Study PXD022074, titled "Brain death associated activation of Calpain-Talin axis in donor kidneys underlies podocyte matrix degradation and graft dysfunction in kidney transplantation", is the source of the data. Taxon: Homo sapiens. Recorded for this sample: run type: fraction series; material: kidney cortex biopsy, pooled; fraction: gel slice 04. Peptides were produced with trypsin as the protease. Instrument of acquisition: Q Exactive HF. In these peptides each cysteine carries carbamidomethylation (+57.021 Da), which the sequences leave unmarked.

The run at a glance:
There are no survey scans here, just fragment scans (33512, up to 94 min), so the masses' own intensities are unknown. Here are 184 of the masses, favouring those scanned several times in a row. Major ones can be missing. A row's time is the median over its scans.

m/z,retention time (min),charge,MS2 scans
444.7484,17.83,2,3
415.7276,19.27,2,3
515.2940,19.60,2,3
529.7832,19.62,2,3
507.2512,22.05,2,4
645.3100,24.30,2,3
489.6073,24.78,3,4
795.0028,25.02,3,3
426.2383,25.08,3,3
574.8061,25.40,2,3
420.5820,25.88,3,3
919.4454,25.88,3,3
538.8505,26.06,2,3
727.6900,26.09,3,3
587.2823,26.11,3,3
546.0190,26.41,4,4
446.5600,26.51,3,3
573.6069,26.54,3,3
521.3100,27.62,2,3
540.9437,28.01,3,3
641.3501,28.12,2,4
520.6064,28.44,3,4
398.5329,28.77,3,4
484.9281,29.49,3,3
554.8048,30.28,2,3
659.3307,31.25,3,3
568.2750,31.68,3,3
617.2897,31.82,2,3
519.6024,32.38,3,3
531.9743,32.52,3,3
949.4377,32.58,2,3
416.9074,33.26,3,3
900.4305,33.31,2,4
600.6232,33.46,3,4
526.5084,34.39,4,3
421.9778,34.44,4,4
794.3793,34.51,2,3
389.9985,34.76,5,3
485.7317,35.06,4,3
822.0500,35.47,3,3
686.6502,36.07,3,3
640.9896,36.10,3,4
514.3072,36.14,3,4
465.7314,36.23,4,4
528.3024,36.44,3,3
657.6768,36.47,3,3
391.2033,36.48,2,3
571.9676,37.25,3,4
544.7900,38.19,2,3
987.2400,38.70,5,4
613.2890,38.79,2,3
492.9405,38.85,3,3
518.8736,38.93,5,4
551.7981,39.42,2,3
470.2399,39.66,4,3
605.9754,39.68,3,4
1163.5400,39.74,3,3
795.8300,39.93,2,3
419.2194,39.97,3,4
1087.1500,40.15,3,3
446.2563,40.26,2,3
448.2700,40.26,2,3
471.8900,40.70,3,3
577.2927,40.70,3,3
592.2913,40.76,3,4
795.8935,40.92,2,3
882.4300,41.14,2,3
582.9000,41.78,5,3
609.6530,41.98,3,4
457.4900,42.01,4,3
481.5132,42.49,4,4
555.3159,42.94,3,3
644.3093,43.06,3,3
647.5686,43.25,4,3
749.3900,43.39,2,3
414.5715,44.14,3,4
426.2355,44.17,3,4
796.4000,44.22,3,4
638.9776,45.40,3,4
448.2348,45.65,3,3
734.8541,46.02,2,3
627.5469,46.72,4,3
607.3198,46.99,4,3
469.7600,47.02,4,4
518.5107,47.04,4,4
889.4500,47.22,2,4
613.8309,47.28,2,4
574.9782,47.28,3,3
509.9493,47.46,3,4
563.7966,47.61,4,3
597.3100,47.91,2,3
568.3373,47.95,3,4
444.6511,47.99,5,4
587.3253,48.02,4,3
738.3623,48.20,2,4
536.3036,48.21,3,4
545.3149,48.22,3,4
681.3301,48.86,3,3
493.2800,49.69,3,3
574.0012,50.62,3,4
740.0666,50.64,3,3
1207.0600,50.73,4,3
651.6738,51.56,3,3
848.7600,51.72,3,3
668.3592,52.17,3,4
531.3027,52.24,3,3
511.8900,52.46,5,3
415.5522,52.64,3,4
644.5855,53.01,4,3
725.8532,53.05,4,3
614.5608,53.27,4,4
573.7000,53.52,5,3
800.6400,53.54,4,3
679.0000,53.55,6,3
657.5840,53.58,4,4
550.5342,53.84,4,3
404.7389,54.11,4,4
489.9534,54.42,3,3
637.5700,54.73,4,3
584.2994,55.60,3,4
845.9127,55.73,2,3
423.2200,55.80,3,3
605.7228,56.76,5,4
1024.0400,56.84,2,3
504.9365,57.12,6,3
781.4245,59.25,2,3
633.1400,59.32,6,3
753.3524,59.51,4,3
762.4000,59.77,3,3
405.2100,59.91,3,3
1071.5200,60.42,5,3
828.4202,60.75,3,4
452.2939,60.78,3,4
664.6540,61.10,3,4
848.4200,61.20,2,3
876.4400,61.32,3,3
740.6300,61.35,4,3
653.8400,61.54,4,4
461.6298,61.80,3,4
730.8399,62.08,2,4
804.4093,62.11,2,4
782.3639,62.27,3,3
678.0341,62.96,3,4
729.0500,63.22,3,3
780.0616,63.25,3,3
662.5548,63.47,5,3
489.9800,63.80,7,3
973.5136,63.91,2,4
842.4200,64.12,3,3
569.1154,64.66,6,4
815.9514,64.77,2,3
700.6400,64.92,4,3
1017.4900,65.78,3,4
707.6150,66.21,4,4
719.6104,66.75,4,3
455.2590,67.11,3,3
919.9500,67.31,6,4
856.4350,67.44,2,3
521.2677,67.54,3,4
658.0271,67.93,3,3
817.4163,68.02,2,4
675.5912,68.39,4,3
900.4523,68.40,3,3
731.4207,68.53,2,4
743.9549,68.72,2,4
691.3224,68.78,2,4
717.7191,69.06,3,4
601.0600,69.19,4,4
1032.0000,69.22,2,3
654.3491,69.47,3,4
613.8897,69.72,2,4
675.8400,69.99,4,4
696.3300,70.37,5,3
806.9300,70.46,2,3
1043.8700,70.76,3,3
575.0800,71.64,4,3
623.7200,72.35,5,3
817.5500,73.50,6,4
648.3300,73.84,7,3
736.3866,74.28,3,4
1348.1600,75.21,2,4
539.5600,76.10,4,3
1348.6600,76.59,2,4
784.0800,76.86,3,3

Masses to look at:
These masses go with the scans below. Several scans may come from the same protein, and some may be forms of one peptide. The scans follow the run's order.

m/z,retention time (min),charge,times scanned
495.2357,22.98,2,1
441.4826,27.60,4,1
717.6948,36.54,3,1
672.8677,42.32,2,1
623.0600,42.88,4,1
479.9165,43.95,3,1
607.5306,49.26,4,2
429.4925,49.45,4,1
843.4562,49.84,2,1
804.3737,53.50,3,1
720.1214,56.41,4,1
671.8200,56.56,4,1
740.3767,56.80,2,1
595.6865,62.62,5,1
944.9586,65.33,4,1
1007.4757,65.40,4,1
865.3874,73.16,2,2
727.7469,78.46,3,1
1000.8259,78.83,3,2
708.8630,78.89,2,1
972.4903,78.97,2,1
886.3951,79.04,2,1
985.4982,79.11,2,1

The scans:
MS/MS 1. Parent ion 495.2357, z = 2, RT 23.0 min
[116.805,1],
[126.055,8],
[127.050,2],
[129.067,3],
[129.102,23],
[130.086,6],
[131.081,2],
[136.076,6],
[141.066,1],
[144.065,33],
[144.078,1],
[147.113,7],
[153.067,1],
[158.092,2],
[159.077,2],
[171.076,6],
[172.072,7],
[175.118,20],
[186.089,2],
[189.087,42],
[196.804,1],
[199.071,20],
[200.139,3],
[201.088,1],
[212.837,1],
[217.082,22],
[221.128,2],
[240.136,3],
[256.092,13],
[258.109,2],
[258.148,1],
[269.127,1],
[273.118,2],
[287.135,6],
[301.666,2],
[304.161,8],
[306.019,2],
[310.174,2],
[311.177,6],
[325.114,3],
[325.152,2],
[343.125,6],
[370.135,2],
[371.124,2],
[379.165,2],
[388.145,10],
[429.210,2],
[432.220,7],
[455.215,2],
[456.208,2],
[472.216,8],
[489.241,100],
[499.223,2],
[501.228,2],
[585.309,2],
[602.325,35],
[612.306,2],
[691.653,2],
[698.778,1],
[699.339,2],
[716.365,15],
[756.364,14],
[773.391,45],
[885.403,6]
Annotation:
* 489.241 = y4
* 773.391 = y7
* 189.087 = a2
* 602.325 = y5
* 217.082 = b2
* 199.071 = b2-H2O
* 175.118 = y1
* 716.365 = y6
* 756.364 = y7-NH3
* 256.092 = b3-H2O
* 388.145 = b4
* 304.161 = y2
* 472.216 = y4-NH3
* 432.220 = y3
* 172.072 = int(GN)
* 287.135 = y2-NH3
* 370.135 = b4-H2O
* 699.339 = y6-NH3
* 159.077 = int(TG)
* 273.118 = int(TGN)
* 186.089 = int(GQ)
* 371.124 = b4-NH3
* 158.092 = y1-NH3
* 501.228 = b5
* 429.210 = y8-NH3²⁺
* 258.109 = int(QE)
* 131.081 = int(TG-CO)
* 301.666 = y5²⁺
* 141.066 = int(TG-H2O)
* 144.078 = int(GN-CO)
Possible peptides:
  DTGNIGQER - very high
Protein: Spectrin beta chain, non-erythrocytic 1 (SPTBN1, Q01082)

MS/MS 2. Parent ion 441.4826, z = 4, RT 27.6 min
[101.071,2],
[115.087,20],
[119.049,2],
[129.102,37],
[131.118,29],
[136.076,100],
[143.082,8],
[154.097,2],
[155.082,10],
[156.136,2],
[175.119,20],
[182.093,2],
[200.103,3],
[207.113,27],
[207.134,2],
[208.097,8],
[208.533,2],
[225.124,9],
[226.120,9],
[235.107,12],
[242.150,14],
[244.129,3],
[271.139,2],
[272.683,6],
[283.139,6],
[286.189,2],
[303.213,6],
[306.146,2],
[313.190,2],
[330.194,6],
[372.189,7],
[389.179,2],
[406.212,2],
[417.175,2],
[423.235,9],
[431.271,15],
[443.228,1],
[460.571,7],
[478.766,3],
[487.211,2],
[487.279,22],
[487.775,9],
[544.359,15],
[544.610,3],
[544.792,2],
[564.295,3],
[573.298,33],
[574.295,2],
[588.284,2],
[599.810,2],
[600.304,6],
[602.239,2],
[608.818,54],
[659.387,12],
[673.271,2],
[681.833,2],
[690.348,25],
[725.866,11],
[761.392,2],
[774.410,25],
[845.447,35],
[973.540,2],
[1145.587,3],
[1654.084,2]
Annotation:
* 136.076 = immonium Y
* 608.818 = y11²⁺
* 845.447 = y7
* 573.298 = y10²⁺
* 207.113 = int(AY-CO)
* 774.410 = y6
* 690.348 = y12²⁺
* 487.279 = y8²⁺
* 115.087 = int(AA-CO)
* 175.119 = y1
* 431.271 = y3
* 544.359 = y4
* 242.150 = b2
* 235.107 = int(AY)
* 659.387 = y5
* 725.866 = y13²⁺
* 423.235 = y7²⁺
* 225.124 = b2-NH3
* 143.082 = int(AA)
* 460.571 = y12³⁺
* 372.189 = int(AGDK)
* 303.213 = y2
* 600.304 = b6-H2O
* 330.194 = y5²⁺
* 272.683 = y4²⁺
* 244.129 = int(DK)
* 1145.587 = y10
* 564.295 = y10-H2O²⁺
* 200.103 = int(QA)
* 478.766 = y8-NH3²⁺
* 306.146 = int(AAY)
* 681.833 = y12-NH3²⁺
* 544.792 = y9²⁺
* 406.212 = y11³⁺
* 599.810 = y11-H2O²⁺
* 973.540 = y8
* 101.071 = immonium Q
* 313.190 = b3
* 271.139 = int(QAA)
* 761.392 = y14²⁺
* 286.189 = y2-NH3
Possible peptides:
  LQAAYAGDKADDIQKR - very high
Protein: Spectrin beta chain, non-erythrocytic 1 (SPTBN1, Q01082)

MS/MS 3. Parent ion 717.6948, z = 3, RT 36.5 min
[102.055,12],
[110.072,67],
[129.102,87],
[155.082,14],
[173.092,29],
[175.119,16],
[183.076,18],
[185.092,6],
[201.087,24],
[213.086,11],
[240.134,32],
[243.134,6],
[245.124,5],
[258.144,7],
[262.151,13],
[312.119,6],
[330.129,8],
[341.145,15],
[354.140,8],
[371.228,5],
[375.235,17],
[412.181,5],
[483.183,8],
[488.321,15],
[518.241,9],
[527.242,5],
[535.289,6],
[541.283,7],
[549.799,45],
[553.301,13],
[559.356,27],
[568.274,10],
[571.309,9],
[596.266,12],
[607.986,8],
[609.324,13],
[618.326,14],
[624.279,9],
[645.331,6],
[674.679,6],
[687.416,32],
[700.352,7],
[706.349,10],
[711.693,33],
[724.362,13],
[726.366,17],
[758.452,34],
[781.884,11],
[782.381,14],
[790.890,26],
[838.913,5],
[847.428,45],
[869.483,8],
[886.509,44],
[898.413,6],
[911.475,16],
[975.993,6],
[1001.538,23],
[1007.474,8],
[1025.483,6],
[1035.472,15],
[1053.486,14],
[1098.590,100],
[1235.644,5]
Annotation:
* 1098.590 = y10
* 110.072 = immonium H
* 847.428 = y15²⁺
* 549.799 = y10²⁺
* 886.509 = y8
* 758.452 = y7
* 711.693 = p-H2O³⁺
* 240.134 = int(EK-H2O)
* 687.416 = y6
* 173.092 = a2
* 559.356 = y5
* 790.890 = y14²⁺
* 201.087 = b2
* 1001.538 = y9
* 183.076 = b2-H2O
* 375.235 = y3
* 726.366 = y13²⁺
* 911.475 = y16²⁺
* 175.119 = y1
* 341.145 = int(PDQ)
* 1035.472 = b9-H2O
* 488.321 = y4
* 618.326 = y11²⁺
* 782.381 = y14-H2O²⁺ iso1
* 1053.486 = b9
* 262.151 = y2
* 553.301 = b5-H2O
* 609.324 = y11-H2O²⁺
* 102.055 = a1
* 781.884 = y14-H2O²⁺
* 213.086 = int(PD)
* 571.309 = b5
* 624.279 = b11-H2O²⁺
* 518.241 = b9-H2O²⁺
* 483.183 = int(ESEH)
* 330.129 = b3
* 354.140 = int(SEH)
* 607.986 = y16³⁺
* 869.483 = y8-NH3
* 541.283 = y10-NH3²⁺
* 700.352 = b6
* 258.144 = int(EK)
* 312.119 = b3-H2O
* 674.679 = y18³⁺
* 898.413 = b8-H2O
* 185.092 = int(PD-CO)
* 975.993 = y17²⁺
* 1025.483 = a9
* 243.134 = int(LE)
* 412.181 = int(PDQA)
* 1235.644 = y11
* 245.124 = y2-NH3
* 838.913 = y15-NH3²⁺
* 527.242 = b9²⁺
* 371.228 = int(EKL)
Possible peptides:
  EAEKLESEHPDQAQAILSR - very high
Protein: Spectrin beta chain, non-erythrocytic 1 (SPTBN1, Q01082)

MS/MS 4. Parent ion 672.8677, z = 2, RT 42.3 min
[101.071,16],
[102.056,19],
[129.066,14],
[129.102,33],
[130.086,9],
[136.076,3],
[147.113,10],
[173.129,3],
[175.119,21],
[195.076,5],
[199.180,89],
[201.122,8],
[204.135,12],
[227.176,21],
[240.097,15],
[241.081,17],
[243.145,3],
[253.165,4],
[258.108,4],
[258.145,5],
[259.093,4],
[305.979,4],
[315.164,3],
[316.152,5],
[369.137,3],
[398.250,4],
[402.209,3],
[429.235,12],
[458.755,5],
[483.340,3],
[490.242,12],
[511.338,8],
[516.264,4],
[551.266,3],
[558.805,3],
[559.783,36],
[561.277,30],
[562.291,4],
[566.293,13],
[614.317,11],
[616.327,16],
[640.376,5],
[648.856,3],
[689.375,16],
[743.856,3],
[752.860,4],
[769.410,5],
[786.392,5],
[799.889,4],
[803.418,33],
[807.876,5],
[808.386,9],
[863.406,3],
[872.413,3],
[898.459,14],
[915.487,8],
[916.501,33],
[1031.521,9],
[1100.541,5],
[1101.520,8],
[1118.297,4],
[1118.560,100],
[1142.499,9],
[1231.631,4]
Annotation:
* 1118.560 = y9
* 199.180 = a2
* 559.783 = y9²⁺
* 916.501 = y7
* 803.418 = y6
* 561.277 = y4
* 227.176 = b2
* 175.119 = y1
* 102.056 = immonium E
* 616.327 = y10²⁺
* 689.375 = y5
* 490.242 = y3
* 429.235 = b4
* 1031.521 = y8
* 201.122 = int(IS)
* 786.392 = y6-NH3
* 458.755 = y7²⁺
* 316.152 = int(ISD)
* 1100.541 = y9-H2O
* 516.264 = y8²⁺
* 1231.631 = y10
* 402.209 = y6²⁺
* 243.145 = int(NK)
* 551.266 = y9-NH3²⁺
* 173.129 = int(IS-CO)
Possible peptides:
  LISDINKAWER - very high
Protein: Spectrin beta chain, non-erythrocytic 1 (SPTBN1, Q01082) (or a close relative)

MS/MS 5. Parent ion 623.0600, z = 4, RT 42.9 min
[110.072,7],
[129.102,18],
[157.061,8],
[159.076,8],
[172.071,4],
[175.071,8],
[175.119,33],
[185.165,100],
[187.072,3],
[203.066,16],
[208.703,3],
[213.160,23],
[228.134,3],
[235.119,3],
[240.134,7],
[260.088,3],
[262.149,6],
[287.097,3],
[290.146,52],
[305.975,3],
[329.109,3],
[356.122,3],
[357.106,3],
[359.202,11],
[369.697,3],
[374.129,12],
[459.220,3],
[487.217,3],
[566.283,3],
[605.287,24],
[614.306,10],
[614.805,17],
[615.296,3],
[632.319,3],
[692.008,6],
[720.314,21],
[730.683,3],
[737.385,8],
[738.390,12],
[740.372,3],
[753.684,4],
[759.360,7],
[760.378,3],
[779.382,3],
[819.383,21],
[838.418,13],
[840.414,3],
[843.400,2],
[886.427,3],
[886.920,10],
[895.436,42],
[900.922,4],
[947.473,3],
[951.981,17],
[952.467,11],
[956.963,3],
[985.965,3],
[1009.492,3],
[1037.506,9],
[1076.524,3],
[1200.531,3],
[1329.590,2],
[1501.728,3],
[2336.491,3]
Annotation:
* 185.165 = a2
* 290.146 = y2
* 895.436 = y15²⁺
* 175.119 = y1
* 605.287 = y5
* 213.160 = b2
* 819.383 = y7
* 720.314 = y6
* 951.981 = y16²⁺
* 203.066 = int(SD)
* 838.418 = y14²⁺
* 374.129 = int(SDGN)
* 886.920 = y15-NH3²⁺
* 1037.506 = y18²⁺
* 737.385 = y12²⁺
* 175.071 = int(SD-CO)
* 759.360 = y20³⁺
* 692.008 = y18³⁺
* 172.071 = int(GN)
* 260.088 = int(SDG)
* 1076.524 = y9
* 886.427 = y15-H2O²⁺
* 287.097 = int(DGN)
* 228.134 = int(NI)
* 947.473 = y8
Possible peptides:
  LVSDGNINSDRIQEKVDSIDDR selected as M+1 - low
  LVSDGN(+0.98)INSDRIQEKVDSIDDR - very low
Either deamidation, or the instrument picked a heavier isotope.
Protein: Spectrin beta chain, non-erythrocytic 1 (SPTBN1, Q01082)

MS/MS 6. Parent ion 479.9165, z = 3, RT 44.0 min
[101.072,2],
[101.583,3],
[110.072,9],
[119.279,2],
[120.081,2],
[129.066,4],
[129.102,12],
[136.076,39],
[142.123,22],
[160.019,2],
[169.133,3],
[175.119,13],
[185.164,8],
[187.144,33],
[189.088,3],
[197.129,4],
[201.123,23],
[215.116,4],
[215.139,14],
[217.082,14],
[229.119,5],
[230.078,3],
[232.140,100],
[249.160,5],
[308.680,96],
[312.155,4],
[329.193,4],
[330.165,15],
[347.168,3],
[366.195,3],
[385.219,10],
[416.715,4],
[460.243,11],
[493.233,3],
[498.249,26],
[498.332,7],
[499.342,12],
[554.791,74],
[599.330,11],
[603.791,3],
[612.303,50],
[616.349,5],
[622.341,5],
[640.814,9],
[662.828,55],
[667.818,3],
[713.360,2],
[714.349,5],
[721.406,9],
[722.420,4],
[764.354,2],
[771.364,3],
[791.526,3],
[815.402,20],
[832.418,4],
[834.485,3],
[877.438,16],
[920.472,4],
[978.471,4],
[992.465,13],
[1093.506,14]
Annotation:
* 232.140 = y2
* 308.680 = y5²⁺
* 554.791 = y9²⁺
* 662.828 = y11²⁺
* 612.303 = y10²⁺
* 136.076 = immonium Y
* 187.144 = a2
* 498.249 = y8²⁺
* 201.123 = int(DL-CO)
* 815.402 = y7-NH3
* 330.165 = b3
* 215.139 = b2
* 217.082 = int(TD)
* 175.119 = y1
* 599.330 = y5-NH3
* 385.219 = int(DLR)
* 229.119 = int(DL)
* 714.349 = y6-NH3
* 616.349 = y5
* 416.715 = y7²⁺
* 978.471 = y8-NH3
* 215.116 = y2-NH3
* 197.129 = b2-H2O
* 312.155 = b3-H2O
* 832.418 = y7
* 366.195 = y6²⁺
* 347.168 = y3
* 493.233 = int(TDLY)
* 603.791 = y10-NH3²⁺
* 189.088 = int(TD-CO)
* 713.360 = y6-H2O
Possible peptides:
  ITDLYTDLRDGR - very high
Protein: Spectrin beta chain, non-erythrocytic 1 (SPTBN1, Q01082)

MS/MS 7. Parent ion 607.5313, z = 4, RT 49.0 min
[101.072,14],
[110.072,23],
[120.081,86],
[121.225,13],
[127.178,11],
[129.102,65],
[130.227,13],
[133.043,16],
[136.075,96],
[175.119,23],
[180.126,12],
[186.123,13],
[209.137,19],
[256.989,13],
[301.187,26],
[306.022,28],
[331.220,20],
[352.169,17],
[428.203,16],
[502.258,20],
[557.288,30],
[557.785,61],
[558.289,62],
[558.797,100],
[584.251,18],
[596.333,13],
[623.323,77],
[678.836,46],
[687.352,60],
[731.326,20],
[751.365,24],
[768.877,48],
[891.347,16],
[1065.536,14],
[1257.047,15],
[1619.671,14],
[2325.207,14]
Annotation:
* 558.797 = y9²⁺
* 136.075 = immonium Y
* 120.081 = immonium F
* 623.323 = y10²⁺
* 687.352 = y11²⁺
* 768.877 = y12²⁺
* 678.836 = y11-NH3²⁺
* 110.072 = immonium H
* 175.119 = y1
* 502.258 = y8²⁺
* 331.220 = y2
* 584.251 = b5
* 133.043 = immonium C(cam)
* 891.347 = b7
* 101.072 = immonium Q
Possible peptides:
  VAHM(+15.99)EFCYQELCQLAAERR - very high
Protein: Spectrin beta chain, non-erythrocytic 1 (SPTBN1, Q01082)

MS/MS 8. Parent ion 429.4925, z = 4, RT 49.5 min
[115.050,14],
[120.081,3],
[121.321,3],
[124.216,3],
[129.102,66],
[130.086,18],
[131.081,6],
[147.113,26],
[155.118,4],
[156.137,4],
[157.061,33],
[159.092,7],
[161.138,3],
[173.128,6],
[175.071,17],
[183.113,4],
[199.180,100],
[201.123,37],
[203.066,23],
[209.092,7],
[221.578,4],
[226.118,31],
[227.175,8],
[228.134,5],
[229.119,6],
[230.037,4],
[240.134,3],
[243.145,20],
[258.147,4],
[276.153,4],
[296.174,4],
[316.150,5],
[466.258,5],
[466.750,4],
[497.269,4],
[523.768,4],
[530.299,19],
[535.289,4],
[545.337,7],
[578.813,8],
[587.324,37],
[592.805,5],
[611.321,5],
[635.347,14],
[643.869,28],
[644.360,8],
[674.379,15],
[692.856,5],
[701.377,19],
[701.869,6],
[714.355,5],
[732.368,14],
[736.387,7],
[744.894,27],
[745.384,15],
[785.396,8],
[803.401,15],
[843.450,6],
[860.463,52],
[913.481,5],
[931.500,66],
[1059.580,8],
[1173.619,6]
Against scan 4, the neutral mass is about 370.22 Da heavier. Shared peaks include scan 4's b2. Shifted by that mass: that scan's y1 to 545.337 (y4 here), y3 to 860.463 (y6 here), y4 to 931.500 (y7 here), y5 to 1059.580 (y8 here), y6 to 1173.619 (y9 here).
Annotation:
* 199.180 = a2
* 129.102 = y1-H2O
* 931.500 = y7
* 860.463 = y6
* 587.324 = y9²⁺
* 201.123 = int(IS)
* 643.869 = y10²⁺
* 744.894 = y12²⁺
* 147.113 = y1
* 203.066 = int(SD)
* 243.145 = int(NK)
* 530.299 = y8²⁺
* 701.377 = y11²⁺
* 130.086 = y1-NH3
* 175.071 = int(SD-CO)
* 674.379 = y5
* 635.347 = y10-NH3²⁺
* 578.813 = y9-NH3²⁺
* 227.175 = b2
* 1059.580 = y8
* 545.337 = y4
* 736.387 = y12-NH3²⁺
* 159.092 = immonium W
* 1173.619 = y9
* 843.450 = y6-NH3
* 229.119 = int(DI)
* 173.128 = int(IS-CO)
* 228.134 = int(IN)
* 316.150 = int(ISD)
* 913.481 = y7-H2O
* 466.258 = y7²⁺
* 692.856 = y11-NH3²⁺
* 258.147 = y2-H2O
* 183.113 = int(IS-H2O)
* 276.153 = y2
Possible peptides:
  LISDINKAWERLEK - very high
Protein: Spectrin beta chain, non-erythrocytic 1 (SPTBN1, Q01082) (or a close relative)

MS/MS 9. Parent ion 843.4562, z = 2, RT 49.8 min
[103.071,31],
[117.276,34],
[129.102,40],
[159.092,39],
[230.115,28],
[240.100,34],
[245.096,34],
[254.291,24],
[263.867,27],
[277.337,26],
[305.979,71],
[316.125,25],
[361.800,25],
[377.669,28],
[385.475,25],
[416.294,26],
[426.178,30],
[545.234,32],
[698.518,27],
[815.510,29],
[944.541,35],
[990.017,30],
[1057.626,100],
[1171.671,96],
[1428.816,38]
Annotation:
* 1057.626 = y9
* 1171.671 = y10
* 129.102 = y1-H2O
* 159.092 = immonium W
* 944.541 = y8
* 240.100 = b2-H2O
* 426.178 = b3-H2O
* 815.510 = y7
* 230.115 = a2
* 416.294 = y3
Possible peptides:
  EQWANLEQLSAIRK - high
Protein: Spectrin beta chain, non-erythrocytic 1 (SPTBN1, Q01082)

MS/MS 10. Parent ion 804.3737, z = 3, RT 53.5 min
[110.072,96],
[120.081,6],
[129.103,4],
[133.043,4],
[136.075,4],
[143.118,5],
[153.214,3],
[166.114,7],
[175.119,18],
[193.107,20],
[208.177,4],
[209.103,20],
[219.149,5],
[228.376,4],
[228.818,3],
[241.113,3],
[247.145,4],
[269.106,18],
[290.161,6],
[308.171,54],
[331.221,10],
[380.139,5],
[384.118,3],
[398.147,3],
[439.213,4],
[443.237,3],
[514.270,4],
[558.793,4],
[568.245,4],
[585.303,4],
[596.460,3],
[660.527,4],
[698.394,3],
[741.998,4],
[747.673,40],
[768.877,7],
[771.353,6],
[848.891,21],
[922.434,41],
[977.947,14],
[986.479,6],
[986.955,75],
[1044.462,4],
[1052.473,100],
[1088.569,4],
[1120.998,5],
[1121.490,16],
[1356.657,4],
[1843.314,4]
Against scan 7, this peptide measures about 16.00 Da lighter. Recurring here: scan 7's y1, y2, y9²⁺ and y12²⁺. Moved by the same mass: that scan's b5 to 568.245.
Annotation:
* 1052.473 = y16²⁺
* 110.072 = immonium H
* 986.955 = y15²⁺
* 308.171 = b3
* 922.434 = y14²⁺
* 747.673 = y17³⁺
* 848.891 = y13²⁺
* 209.103 = int(AH)
* 269.106 = int(HM)
* 175.119 = y1
* 977.947 = y15-H2O²⁺
* 331.221 = y2
* 166.114 = y2²⁺
* 768.877 = y12²⁺
* 986.479 = y8-NH3
* 290.161 = b3-H2O
* 771.353 = y18³⁺
* 120.081 = immonium F
* 143.118 = a2
* 1120.998 = y17²⁺
* 380.139 = int(HME-H2O)
* 133.043 = immonium C(cam)
* 585.303 = y5-NH3
* 439.213 = b4
* 136.075 = immonium Y
* 568.245 = b5
* 514.270 = y4-NH3
* 558.793 = y9²⁺
* 1356.657 = y11-NH3
* 698.394 = y6-NH3
* 398.147 = int(HME)
* 443.237 = y3-NH3
* 241.113 = int(HM-CO)
Possible peptides:
  VAHMEFCYQELCQLAAERR - very high
Protein: Spectrin beta chain, non-erythrocytic 1 (SPTBN1, Q01082)

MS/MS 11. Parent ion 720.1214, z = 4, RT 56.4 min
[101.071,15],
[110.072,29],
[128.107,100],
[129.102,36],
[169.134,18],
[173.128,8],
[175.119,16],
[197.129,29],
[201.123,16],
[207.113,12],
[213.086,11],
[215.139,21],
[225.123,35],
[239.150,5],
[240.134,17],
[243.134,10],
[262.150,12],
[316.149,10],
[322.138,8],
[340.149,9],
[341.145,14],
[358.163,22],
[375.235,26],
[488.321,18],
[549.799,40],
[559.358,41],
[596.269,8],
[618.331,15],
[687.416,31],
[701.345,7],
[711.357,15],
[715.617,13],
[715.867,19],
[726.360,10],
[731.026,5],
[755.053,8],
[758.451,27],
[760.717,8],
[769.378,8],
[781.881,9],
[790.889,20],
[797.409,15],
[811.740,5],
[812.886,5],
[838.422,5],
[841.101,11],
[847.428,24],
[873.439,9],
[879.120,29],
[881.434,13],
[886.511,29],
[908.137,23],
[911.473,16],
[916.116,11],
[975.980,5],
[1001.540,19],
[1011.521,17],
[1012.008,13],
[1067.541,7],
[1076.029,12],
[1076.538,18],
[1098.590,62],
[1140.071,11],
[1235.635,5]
Compared with scan 3, this peptide measures about 726.39 Da heavier. Shared peaks include scan 3's y10²⁺, y11, y11²⁺, y13²⁺, y14²⁺, y15²⁺, y16²⁺ and y17²⁺.
Annotation:
* 128.107 = a1
* 1098.590 = y10
* 559.358 = y5
* 549.799 = y10²⁺
* 225.123 = b2-H2O
* 687.416 = y6
* 110.072 = immonium H
* 879.120 = y23³⁺
* 886.511 = y8
* 758.451 = y7
* 375.235 = y3
* 847.428 = y15²⁺
* 908.137 = y24³⁺
* 358.163 = b3
* 215.139 = a2
* 790.889 = y14²⁺
* 1001.540 = y9
* 715.867 = p-NH3⁴⁺
* 1076.538 = y19²⁺ iso1
* 488.321 = y4
* 1011.521 = y18²⁺
* 175.119 = y1
* 911.473 = y16²⁺
* 201.123 = int(LS)
* 101.071 = immonium Q
* 618.331 = y11²⁺
* 341.145 = int(PDQ)
* 715.617 = p-H2O⁴⁺
* 881.434 = b15-H2O²⁺
* 1076.029 = y19²⁺
* 262.150 = y2
* 1140.071 = y20²⁺
* 213.086 = int(PD)
* 243.134 = b2
* 726.360 = y13²⁺
* 316.149 = int(SDL)
* 340.149 = b3-H2O
* 781.881 = y14-H2O²⁺
* 173.128 = int(LS-CO)
* 1067.541 = y19-NH3²⁺
* 731.026 = b19³⁺
* 1235.635 = y11
* 975.980 = y17²⁺
* 838.422 = b7-H2O
Possible peptides:
  (+42.01)-LSDLQKEAEKLESEHPDQAQAILSR - high
Protein: Spectrin beta chain, non-erythrocytic 1 (SPTBN1, Q01082)

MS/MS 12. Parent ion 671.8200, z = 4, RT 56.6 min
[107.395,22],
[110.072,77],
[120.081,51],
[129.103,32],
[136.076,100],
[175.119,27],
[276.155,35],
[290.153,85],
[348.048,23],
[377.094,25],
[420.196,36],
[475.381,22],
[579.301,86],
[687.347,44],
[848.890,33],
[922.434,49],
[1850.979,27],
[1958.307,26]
Annotation:
* 136.076 = immonium Y
* 579.301 = b5
* 290.153 = b5²⁺
* 110.072 = immonium H
* 120.081 = immonium F
* 922.434 = y14²⁺
* 687.347 = y11²⁺
* 420.196 = b7²⁺
* 175.119 = y1
Possible peptides:
  DRVAHMEFCYQELCQLAAERR selected as M+2 - high
Protein: Spectrin beta chain, non-erythrocytic 1 (SPTBN1, Q01082)

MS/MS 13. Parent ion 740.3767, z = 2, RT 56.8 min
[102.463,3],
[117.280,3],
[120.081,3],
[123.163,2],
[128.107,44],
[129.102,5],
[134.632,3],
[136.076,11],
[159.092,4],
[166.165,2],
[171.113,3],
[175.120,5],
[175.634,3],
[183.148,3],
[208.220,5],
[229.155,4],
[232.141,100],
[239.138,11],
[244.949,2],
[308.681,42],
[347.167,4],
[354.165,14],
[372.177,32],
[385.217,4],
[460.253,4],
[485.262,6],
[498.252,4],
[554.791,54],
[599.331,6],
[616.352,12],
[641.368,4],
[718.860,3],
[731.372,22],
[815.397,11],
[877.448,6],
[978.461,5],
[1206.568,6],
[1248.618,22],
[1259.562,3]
Compared with scan 6, this peptide measures about 42.01 Da heavier. Recurring here: scan 6's y1, y2, y3, y5, y8²⁺ and y9²⁺. Moved by the same mass: scan 6's b3 to 372.177.
Annotation:
* 232.141 = y2
* 554.791 = y9²⁺
* 128.107 = a1
* 372.177 = b3
* 731.372 = y6
* 1248.618 = b10
* 354.165 = b3-H2O
* 616.352 = y5
* 239.138 = b2-H2O
* 136.076 = immonium Y
* 815.397 = y7-NH3
* 485.262 = b4
* 599.331 = y5-NH3
* 1206.568 = y10-NH3
* 978.461 = y8-NH3
* 175.120 = y1
* 498.252 = y8²⁺
* 347.167 = y3
* 385.217 = int(DLR)
* 229.155 = a2
Possible peptides:
  (+42.01)-ITDLYTDLRDGR - high
Protein: Spectrin beta chain, non-erythrocytic 1 (SPTBN1, Q01082)

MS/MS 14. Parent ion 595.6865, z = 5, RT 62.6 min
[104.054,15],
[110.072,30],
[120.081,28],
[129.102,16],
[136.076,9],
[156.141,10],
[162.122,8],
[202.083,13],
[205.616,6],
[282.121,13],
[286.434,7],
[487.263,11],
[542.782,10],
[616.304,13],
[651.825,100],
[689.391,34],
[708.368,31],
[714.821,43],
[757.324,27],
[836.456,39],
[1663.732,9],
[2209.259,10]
Annotation:
* 651.825 = y11²⁺
* 714.821 = b13²⁺
* 836.456 = y7
* 689.391 = y6
* 708.368 = y12²⁺
* 110.072 = immonium H
* 120.081 = immonium F
* 757.324 = b7
* 104.054 = immonium M
* 616.304 = y10²⁺
* 282.121 = b3
* 487.263 = y8²⁺
* 542.782 = y9-H2O²⁺
Possible peptides:
  SGHFEQAIKEGEDMIAEEHFGSEKIR - high
Protein: Spectrin beta chain, non-erythrocytic 1 (SPTBN1, Q01082)

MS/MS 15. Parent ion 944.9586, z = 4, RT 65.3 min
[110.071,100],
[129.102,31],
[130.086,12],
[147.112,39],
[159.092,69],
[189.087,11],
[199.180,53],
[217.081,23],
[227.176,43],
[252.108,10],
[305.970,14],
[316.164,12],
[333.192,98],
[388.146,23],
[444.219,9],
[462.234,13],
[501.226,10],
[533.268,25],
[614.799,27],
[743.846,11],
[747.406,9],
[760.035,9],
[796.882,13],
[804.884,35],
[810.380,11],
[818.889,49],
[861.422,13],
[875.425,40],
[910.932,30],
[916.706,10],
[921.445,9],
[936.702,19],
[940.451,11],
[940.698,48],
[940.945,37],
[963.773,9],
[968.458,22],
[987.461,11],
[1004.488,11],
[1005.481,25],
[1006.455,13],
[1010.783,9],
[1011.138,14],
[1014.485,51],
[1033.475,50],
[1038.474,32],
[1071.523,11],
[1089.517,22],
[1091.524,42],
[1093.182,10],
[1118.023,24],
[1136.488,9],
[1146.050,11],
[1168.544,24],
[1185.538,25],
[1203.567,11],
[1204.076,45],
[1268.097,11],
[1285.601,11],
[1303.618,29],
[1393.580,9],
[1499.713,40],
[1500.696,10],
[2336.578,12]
Against scan 1, the neutral mass is about 2787.35 Da heavier. The peaks in common include that scan's b2, b4 and b5.
Annotation:
* 110.071 = immonium H
* 333.192 = y2
* 159.092 = immonium W
* 199.180 = int(LI-CO)
* 1014.485 = y19²⁺
* 818.889 = b15²⁺
* 940.698 = p-NH3⁴⁺
* 227.176 = int(LI)
* 1091.524 = y10
* 875.425 = b16²⁺
* 1499.713 = b14
* 147.112 = y1
* 940.945 = p-NH3⁴⁺ iso1
* 129.102 = y1-H2O
* 910.932 = b17²⁺
* 614.799 = y11²⁺
* 533.268 = y4
* 1005.481 = y19-H2O²⁺
* 1185.538 = b11
* 1168.544 = b11-NH3
* 388.146 = b4
* 217.081 = b2
* 968.458 = b18²⁺
* 1089.517 = b20²⁺
* 462.234 = y3
* 130.086 = y1-NH3
* 316.164 = y2-NH3
* 1146.050 = b21²⁺
* 810.380 = b15-NH3²⁺
* 987.461 = y9-NH3
* 940.451 = p-H2O⁴⁺
* 189.087 = a2
* 743.846 = y14²⁺
* 1285.601 = y12
* 1004.488 = y9
* 501.226 = b5
* 252.108 = int(NH)
* 747.406 = y6
* 921.445 = y17²⁺
* 444.219 = y3-H2O
* 760.035 = y21³⁺
Possible peptides:
  DTGNIGQERVDTVNHLADELINSGHSDAATIAEWK - very high
Protein: Spectrin beta chain, non-erythrocytic 1 (SPTBN1, Q01082)

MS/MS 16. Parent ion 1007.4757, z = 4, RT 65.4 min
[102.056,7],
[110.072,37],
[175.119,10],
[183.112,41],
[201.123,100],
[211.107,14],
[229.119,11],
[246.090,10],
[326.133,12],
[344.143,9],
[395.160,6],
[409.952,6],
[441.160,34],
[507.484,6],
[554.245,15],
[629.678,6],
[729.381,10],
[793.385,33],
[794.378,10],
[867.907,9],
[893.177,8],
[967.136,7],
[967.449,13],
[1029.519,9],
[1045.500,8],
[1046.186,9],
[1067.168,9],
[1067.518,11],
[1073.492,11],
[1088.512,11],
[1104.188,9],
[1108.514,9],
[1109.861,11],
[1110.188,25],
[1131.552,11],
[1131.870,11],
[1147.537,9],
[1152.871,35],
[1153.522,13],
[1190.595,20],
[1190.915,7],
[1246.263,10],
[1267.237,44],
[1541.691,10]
Annotation:
* 201.123 = a2
* 110.072 = immonium H
* 441.160 = b4-H2O
* 793.385 = y6
* 554.245 = b5-H2O
* 211.107 = b2-H2O
* 326.133 = b3-H2O
* 229.119 = b2
* 1073.492 = b19-H2O²⁺
* 175.119 = y1
* 867.907 = y14²⁺
* 1108.514 = y19²⁺
* 344.143 = b3
* 1029.519 = y8
* 967.136 = y25³⁺
* 102.056 = a1
Possible peptides:
  EVDDLEQWIAEREVVAGSHELGQDYEHVTM(+15.99)LQER - low
Protein: Spectrin beta chain, non-erythrocytic 1 (SPTBN1, Q01082), if the peptide is right

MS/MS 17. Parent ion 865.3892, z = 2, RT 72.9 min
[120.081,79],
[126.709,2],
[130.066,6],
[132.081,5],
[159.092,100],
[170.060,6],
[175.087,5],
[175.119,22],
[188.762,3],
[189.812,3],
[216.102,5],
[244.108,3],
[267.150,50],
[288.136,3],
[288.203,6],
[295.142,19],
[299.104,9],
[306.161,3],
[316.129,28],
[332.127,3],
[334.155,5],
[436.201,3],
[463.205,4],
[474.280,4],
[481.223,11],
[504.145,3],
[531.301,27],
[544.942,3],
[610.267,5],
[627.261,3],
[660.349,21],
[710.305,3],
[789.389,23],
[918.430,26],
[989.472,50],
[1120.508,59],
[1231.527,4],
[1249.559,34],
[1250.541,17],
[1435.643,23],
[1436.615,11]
Annotation:
* 159.092 = immonium W
* 120.081 = immonium F
* 1120.508 = y9
* 267.150 = a2
* 989.472 = y8
* 1249.559 = y10
* 316.129 = int(WE)
* 531.301 = y4
* 918.430 = y7
* 789.389 = y6
* 1435.643 = y11
* 175.119 = y1
* 660.349 = y5
* 295.142 = b2
* 481.223 = b3
* 288.203 = y2
* 610.267 = b4
* 334.155 = int(FW)
* 463.205 = b3-H2O
* 1231.527 = y10-H2O
* 474.280 = y3
* 332.127 = int(EMA)
* 288.136 = int(WE-CO)
* 244.108 = int(GW)
* 306.161 = int(FW-CO)
Possible peptides:
  FFWEMAEEEGWIR - very high
Protein: Spectrin beta chain, non-erythrocytic 1 (SPTBN1, Q01082)

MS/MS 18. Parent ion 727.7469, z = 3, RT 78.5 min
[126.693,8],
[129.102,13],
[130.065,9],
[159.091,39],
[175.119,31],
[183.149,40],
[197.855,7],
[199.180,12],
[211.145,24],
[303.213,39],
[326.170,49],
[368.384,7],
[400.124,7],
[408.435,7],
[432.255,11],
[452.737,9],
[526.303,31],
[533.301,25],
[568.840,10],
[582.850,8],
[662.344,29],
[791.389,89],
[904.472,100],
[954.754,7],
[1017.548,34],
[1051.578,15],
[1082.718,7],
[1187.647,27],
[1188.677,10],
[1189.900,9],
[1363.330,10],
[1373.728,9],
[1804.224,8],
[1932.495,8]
Annotation:
* 904.472 = y7
* 791.389 = y6
* 326.170 = b3
* 183.149 = a2
* 159.091 = immonium W
* 303.213 = y2
* 1017.548 = y8
* 175.119 = y1
* 526.303 = b9²⁺
* 662.344 = y5
* 1187.647 = y10
* 533.301 = y4
* 211.145 = b2
* 1051.578 = b9
* 432.255 = y3
* 1373.728 = y11
* 452.737 = y7²⁺
* 582.850 = b10²⁺
Possible peptides:
  (+26.02)-LADLKQLWGLLIEETEKR - high
Protein: Spectrin beta chain, non-erythrocytic 1 (SPTBN1, Q01082)

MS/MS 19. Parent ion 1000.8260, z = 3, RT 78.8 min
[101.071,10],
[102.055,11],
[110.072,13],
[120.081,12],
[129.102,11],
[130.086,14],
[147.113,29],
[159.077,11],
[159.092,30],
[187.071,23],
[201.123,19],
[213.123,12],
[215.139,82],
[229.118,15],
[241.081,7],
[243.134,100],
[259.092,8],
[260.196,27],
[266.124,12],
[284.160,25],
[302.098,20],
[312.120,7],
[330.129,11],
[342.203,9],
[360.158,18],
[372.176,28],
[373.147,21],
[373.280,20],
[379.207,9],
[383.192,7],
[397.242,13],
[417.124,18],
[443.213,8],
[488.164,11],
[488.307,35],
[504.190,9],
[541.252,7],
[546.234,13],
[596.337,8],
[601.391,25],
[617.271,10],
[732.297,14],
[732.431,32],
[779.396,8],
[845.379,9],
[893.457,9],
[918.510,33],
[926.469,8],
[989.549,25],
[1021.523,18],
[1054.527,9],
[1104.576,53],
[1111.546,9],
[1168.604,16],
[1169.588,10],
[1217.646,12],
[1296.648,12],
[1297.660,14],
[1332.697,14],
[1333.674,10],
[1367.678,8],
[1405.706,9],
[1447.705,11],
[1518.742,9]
Annotation:
* 243.134 = b2
* 215.139 = a2
* 1104.576 = y9
* 488.307 = y4
* 918.510 = y7
* 732.431 = y6
* 159.092 = immonium W
* 147.113 = y1
* 372.176 = b3
* 260.196 = y2
* 601.391 = y5
* 989.549 = y8
* 187.071 = int(AD)
* 373.147 = int(DAW)
* 302.098 = int(DAD)
* 373.280 = y3
* 201.123 = int(SL)
* 417.124 = int(DADD)
* 1021.523 = b9
* 360.158 = int(MLD)
* 1168.604 = b10
* 229.118 = int(DI)
* 1297.660 = b11 iso1
* 130.086 = y1-NH3
* 1332.697 = y11
* 110.072 = immonium H
* 546.234 = int(WMLD)
* 1296.648 = b11
* 120.081 = immonium F
* 266.124 = int(HQ)
* 129.102 = y1-H2O
* 159.077 = int(AS)
* 1447.705 = y12
* 102.055 = immonium E
* 330.129 = int(EEA)
* 101.071 = immonium Q
* 379.207 = int(LHQ)
* 504.190 = int(DAWM)
* 1518.742 = y13
* 342.203 = int(LDI)
* 443.213 = b4
* 259.092 = int(EE)
* 241.081 = int(EE-H2O)
* 541.252 = int(HQFQ)
* 312.120 = int(EEA-H2O)
Possible peptides:
  LEEASLLHQFQADADDIDAWMLDILK - very high
Protein: Spectrin beta chain, non-erythrocytic 1 (SPTBN1, Q01082)

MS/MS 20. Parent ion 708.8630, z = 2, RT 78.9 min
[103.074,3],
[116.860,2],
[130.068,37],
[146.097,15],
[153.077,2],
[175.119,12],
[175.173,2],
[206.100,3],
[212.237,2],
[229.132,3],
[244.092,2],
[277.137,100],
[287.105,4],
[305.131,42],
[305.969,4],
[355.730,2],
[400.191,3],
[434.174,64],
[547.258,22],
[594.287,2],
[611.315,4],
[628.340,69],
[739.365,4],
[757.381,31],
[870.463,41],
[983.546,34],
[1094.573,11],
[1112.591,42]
Annotation:
* 277.137 = a2
* 628.340 = y5
* 434.174 = b3
* 1112.591 = y9
* 305.131 = b2
* 870.463 = y7
* 983.546 = y8
* 757.381 = y6
* 547.258 = b4
* 146.097 = a1
* 175.119 = y1
* 1094.573 = y9-H2O
* 739.365 = y6-H2O
* 611.315 = y5-NH3
* 400.191 = y3-H2O
* 244.092 = int(NE)
Possible peptides:
  (+26.02)-FMELLEPLNER - moderate
Protein: Spectrin beta chain, non-erythrocytic 1 (SPTBN1, Q01082), if the peptide is right

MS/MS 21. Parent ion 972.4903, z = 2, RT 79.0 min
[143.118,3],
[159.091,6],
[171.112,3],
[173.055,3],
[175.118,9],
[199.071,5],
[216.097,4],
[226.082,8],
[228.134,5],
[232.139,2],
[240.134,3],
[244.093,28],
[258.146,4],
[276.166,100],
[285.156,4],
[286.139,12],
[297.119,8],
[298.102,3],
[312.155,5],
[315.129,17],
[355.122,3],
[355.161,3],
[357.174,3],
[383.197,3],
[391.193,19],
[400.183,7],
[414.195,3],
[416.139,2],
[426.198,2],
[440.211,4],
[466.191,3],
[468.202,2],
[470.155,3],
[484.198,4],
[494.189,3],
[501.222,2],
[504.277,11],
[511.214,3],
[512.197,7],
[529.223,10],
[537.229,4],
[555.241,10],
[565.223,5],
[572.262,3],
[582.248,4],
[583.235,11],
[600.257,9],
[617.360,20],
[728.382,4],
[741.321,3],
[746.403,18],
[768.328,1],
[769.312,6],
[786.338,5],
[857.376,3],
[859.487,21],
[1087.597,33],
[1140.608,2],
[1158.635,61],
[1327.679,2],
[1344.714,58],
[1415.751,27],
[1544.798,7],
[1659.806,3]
Annotation:
* 276.166 = y2
* 1158.635 = y10
* 1344.714 = y11
* 1087.597 = y9
* 244.093 = int(NE)
* 1415.751 = y12
* 859.487 = y7
* 617.360 = y5
* 391.193 = y3
* 746.403 = y6
* 315.129 = int(NEA)
* 286.139 = b3
* 504.277 = y4
* 583.235 = b6-NH3
* 529.223 = b5
* 175.118 = y1
* 600.257 = b6
* 226.082 = int(NE-H2O)
* 297.119 = int(NEA-H2O)
* 1544.798 = y13
* 400.183 = b4
* 512.197 = b5-NH3
* 159.091 = immonium W
* 769.312 = b7-NH3
* 228.134 = int(LN)
* 786.338 = b7
* 582.248 = b6-H2O
* 258.146 = a3
* 285.156 = int(GLN)
* 216.097 = int(NE-CO)
* 414.195 = int(GLNE)
* 357.174 = int(LNE)
* 572.262 = a6
* 143.118 = int(GL-CO)
* 857.376 = b8
* 511.214 = b5-H2O
* 173.055 = b2
* 171.112 = int(GL)
* 1327.679 = y11-NH3
* 768.328 = b7-H2O
Possible peptides:
  DGLNEAWADLLELIDTR - very high
Protein: Spectrin beta chain, non-erythrocytic 1 (SPTBN1, Q01082)

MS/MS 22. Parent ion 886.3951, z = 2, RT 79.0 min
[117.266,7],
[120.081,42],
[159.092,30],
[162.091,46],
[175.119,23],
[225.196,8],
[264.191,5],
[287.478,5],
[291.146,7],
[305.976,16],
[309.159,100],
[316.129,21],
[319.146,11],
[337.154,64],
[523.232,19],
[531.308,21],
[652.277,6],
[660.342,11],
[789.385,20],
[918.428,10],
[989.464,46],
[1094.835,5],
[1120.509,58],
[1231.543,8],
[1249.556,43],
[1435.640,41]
Compared with scan 17, the neutral mass is about 42.01 Da heavier. Recurring here: that scan's y4, y5, y6, y7, y8, y9, y10 and y11. Shifted by that mass: that scan's b2 to 337.154, b3 to 523.232, b4 to 652.277.
Annotation:
* 309.159 = a2
* 337.154 = b2
* 1120.509 = y9
* 989.464 = y8
* 162.091 = a1
* 1249.556 = y10
* 120.081 = immonium F
* 1435.640 = y11
* 159.092 = immonium W
* 175.119 = y1
* 531.308 = y4
* 316.129 = int(WE)
* 789.385 = y6
* 523.232 = b3
* 660.342 = y5
* 319.146 = b2-H2O
* 918.428 = y7
* 1231.543 = y10-H2O
* 652.277 = b4
Possible peptides:
  (+42.01)-FFWEMAEEEGWIR - moderate
Protein: Spectrin beta chain, non-erythrocytic 1 (SPTBN1, Q01082), if the peptide is right

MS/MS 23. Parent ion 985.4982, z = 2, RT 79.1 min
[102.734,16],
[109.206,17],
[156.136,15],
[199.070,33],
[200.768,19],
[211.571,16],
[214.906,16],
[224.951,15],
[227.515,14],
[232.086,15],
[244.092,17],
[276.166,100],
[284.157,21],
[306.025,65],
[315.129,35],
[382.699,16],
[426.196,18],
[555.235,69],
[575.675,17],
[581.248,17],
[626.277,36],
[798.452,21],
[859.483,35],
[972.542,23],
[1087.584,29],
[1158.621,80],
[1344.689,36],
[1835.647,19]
Relative to scan 21, the neutral mass is about 26.02 Da heavier. Shared peaks include that scan's y2, y7, y9, y10 and y11. Moved by the same mass: that scan's b2 to 199.070, b4 to 426.196, b5 to 555.235, b6 to 626.277.
Annotation:
* 276.166 = y2
* 1158.621 = y10
* 555.235 = b5
* 1344.689 = y11
* 626.277 = b6
* 859.483 = y7
* 315.129 = int(NEA)
* 199.070 = b2
* 1087.584 = y9
* 284.157 = a3
* 426.196 = b4
* 244.092 = int(NE)
Possible peptides:
  (+26.02)-DGLNEAWADLLELIDTR - high
Protein: Spectrin beta chain, non-erythrocytic 1 (SPTBN1, Q01082)

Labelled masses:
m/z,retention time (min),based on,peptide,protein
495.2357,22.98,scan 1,DTGNIGQER,SPTBN1
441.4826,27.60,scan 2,LQAAYAGDKADDIQKR,SPTBN1
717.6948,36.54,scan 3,EAEKLESEHPDQAQAILSR,SPTBN1
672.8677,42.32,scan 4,LISDINKAWER,SPTBN1 (or a close relative)
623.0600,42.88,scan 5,LVSDGNINSDRIQEKVDSIDDR selected as M+1 (uncertain),SPTBN1
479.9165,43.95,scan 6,ITDLYTDLRDGR,SPTBN1
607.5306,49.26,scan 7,VAHM(+15.99)EFCYQELCQLAAERR,SPTBN1
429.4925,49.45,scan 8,LISDINKAWERLEK,SPTBN1 (or a close relative)
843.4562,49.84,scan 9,EQWANLEQLSAIRK,SPTBN1
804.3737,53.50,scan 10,VAHMEFCYQELCQLAAERR,SPTBN1
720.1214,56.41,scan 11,(+42.01)-LSDLQKEAEKLESEHPDQAQAILSR,SPTBN1
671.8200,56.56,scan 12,DRVAHMEFCYQELCQLAAERR selected as M+2,SPTBN1
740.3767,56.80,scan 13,(+42.01)-ITDLYTDLRDGR,SPTBN1
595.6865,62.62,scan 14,SGHFEQAIKEGEDMIAEEHFGSEKIR,SPTBN1
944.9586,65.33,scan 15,DTGNIGQERVDTVNHLADELINSGHSDAATIAEWK,SPTBN1
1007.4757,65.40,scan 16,EVDDLEQWIAEREVVAGSHELGQDYEHVTM(+15.99)LQER (uncertain),"SPTBN1, if the peptide is right"
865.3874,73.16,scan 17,FFWEMAEEEGWIR,SPTBN1
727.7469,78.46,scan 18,(+26.02)-LADLKQLWGLLIEETEKR,SPTBN1
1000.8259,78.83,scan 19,LEEASLLHQFQADADDIDAWMLDILK,SPTBN1
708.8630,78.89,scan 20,(+26.02)-FMELLEPLNER (uncertain),"SPTBN1, if the peptide is right"
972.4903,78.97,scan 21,DGLNEAWADLLELIDTR,SPTBN1
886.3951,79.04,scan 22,(+42.01)-FFWEMAEEEGWIR (uncertain),"SPTBN1, if the peptide is right"
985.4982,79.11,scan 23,(+26.02)-DGLNEAWADLLELIDTR,SPTBN1

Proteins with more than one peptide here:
- Scans 1, 2, 3, 4, 5, 6, 7, 8, 9, 10, 11, 12, 13, 14, 15, 17, 18, 19, 21 and 23: 17 peptides of Spectrin beta chain, non-erythrocytic 1 (SPTBN1, Q01082). These scans cover residues 75-86, 388-401, 611-631, 643-655, 691-716, 724-737, 740-765, 1012-1036, 1235-1256, 1567-1584, 1746-1797 and 1870-1885 of its 2364 residues. 2 of the peptides could also come from a close relative. Scans 16, 20 and 22 may belong here too.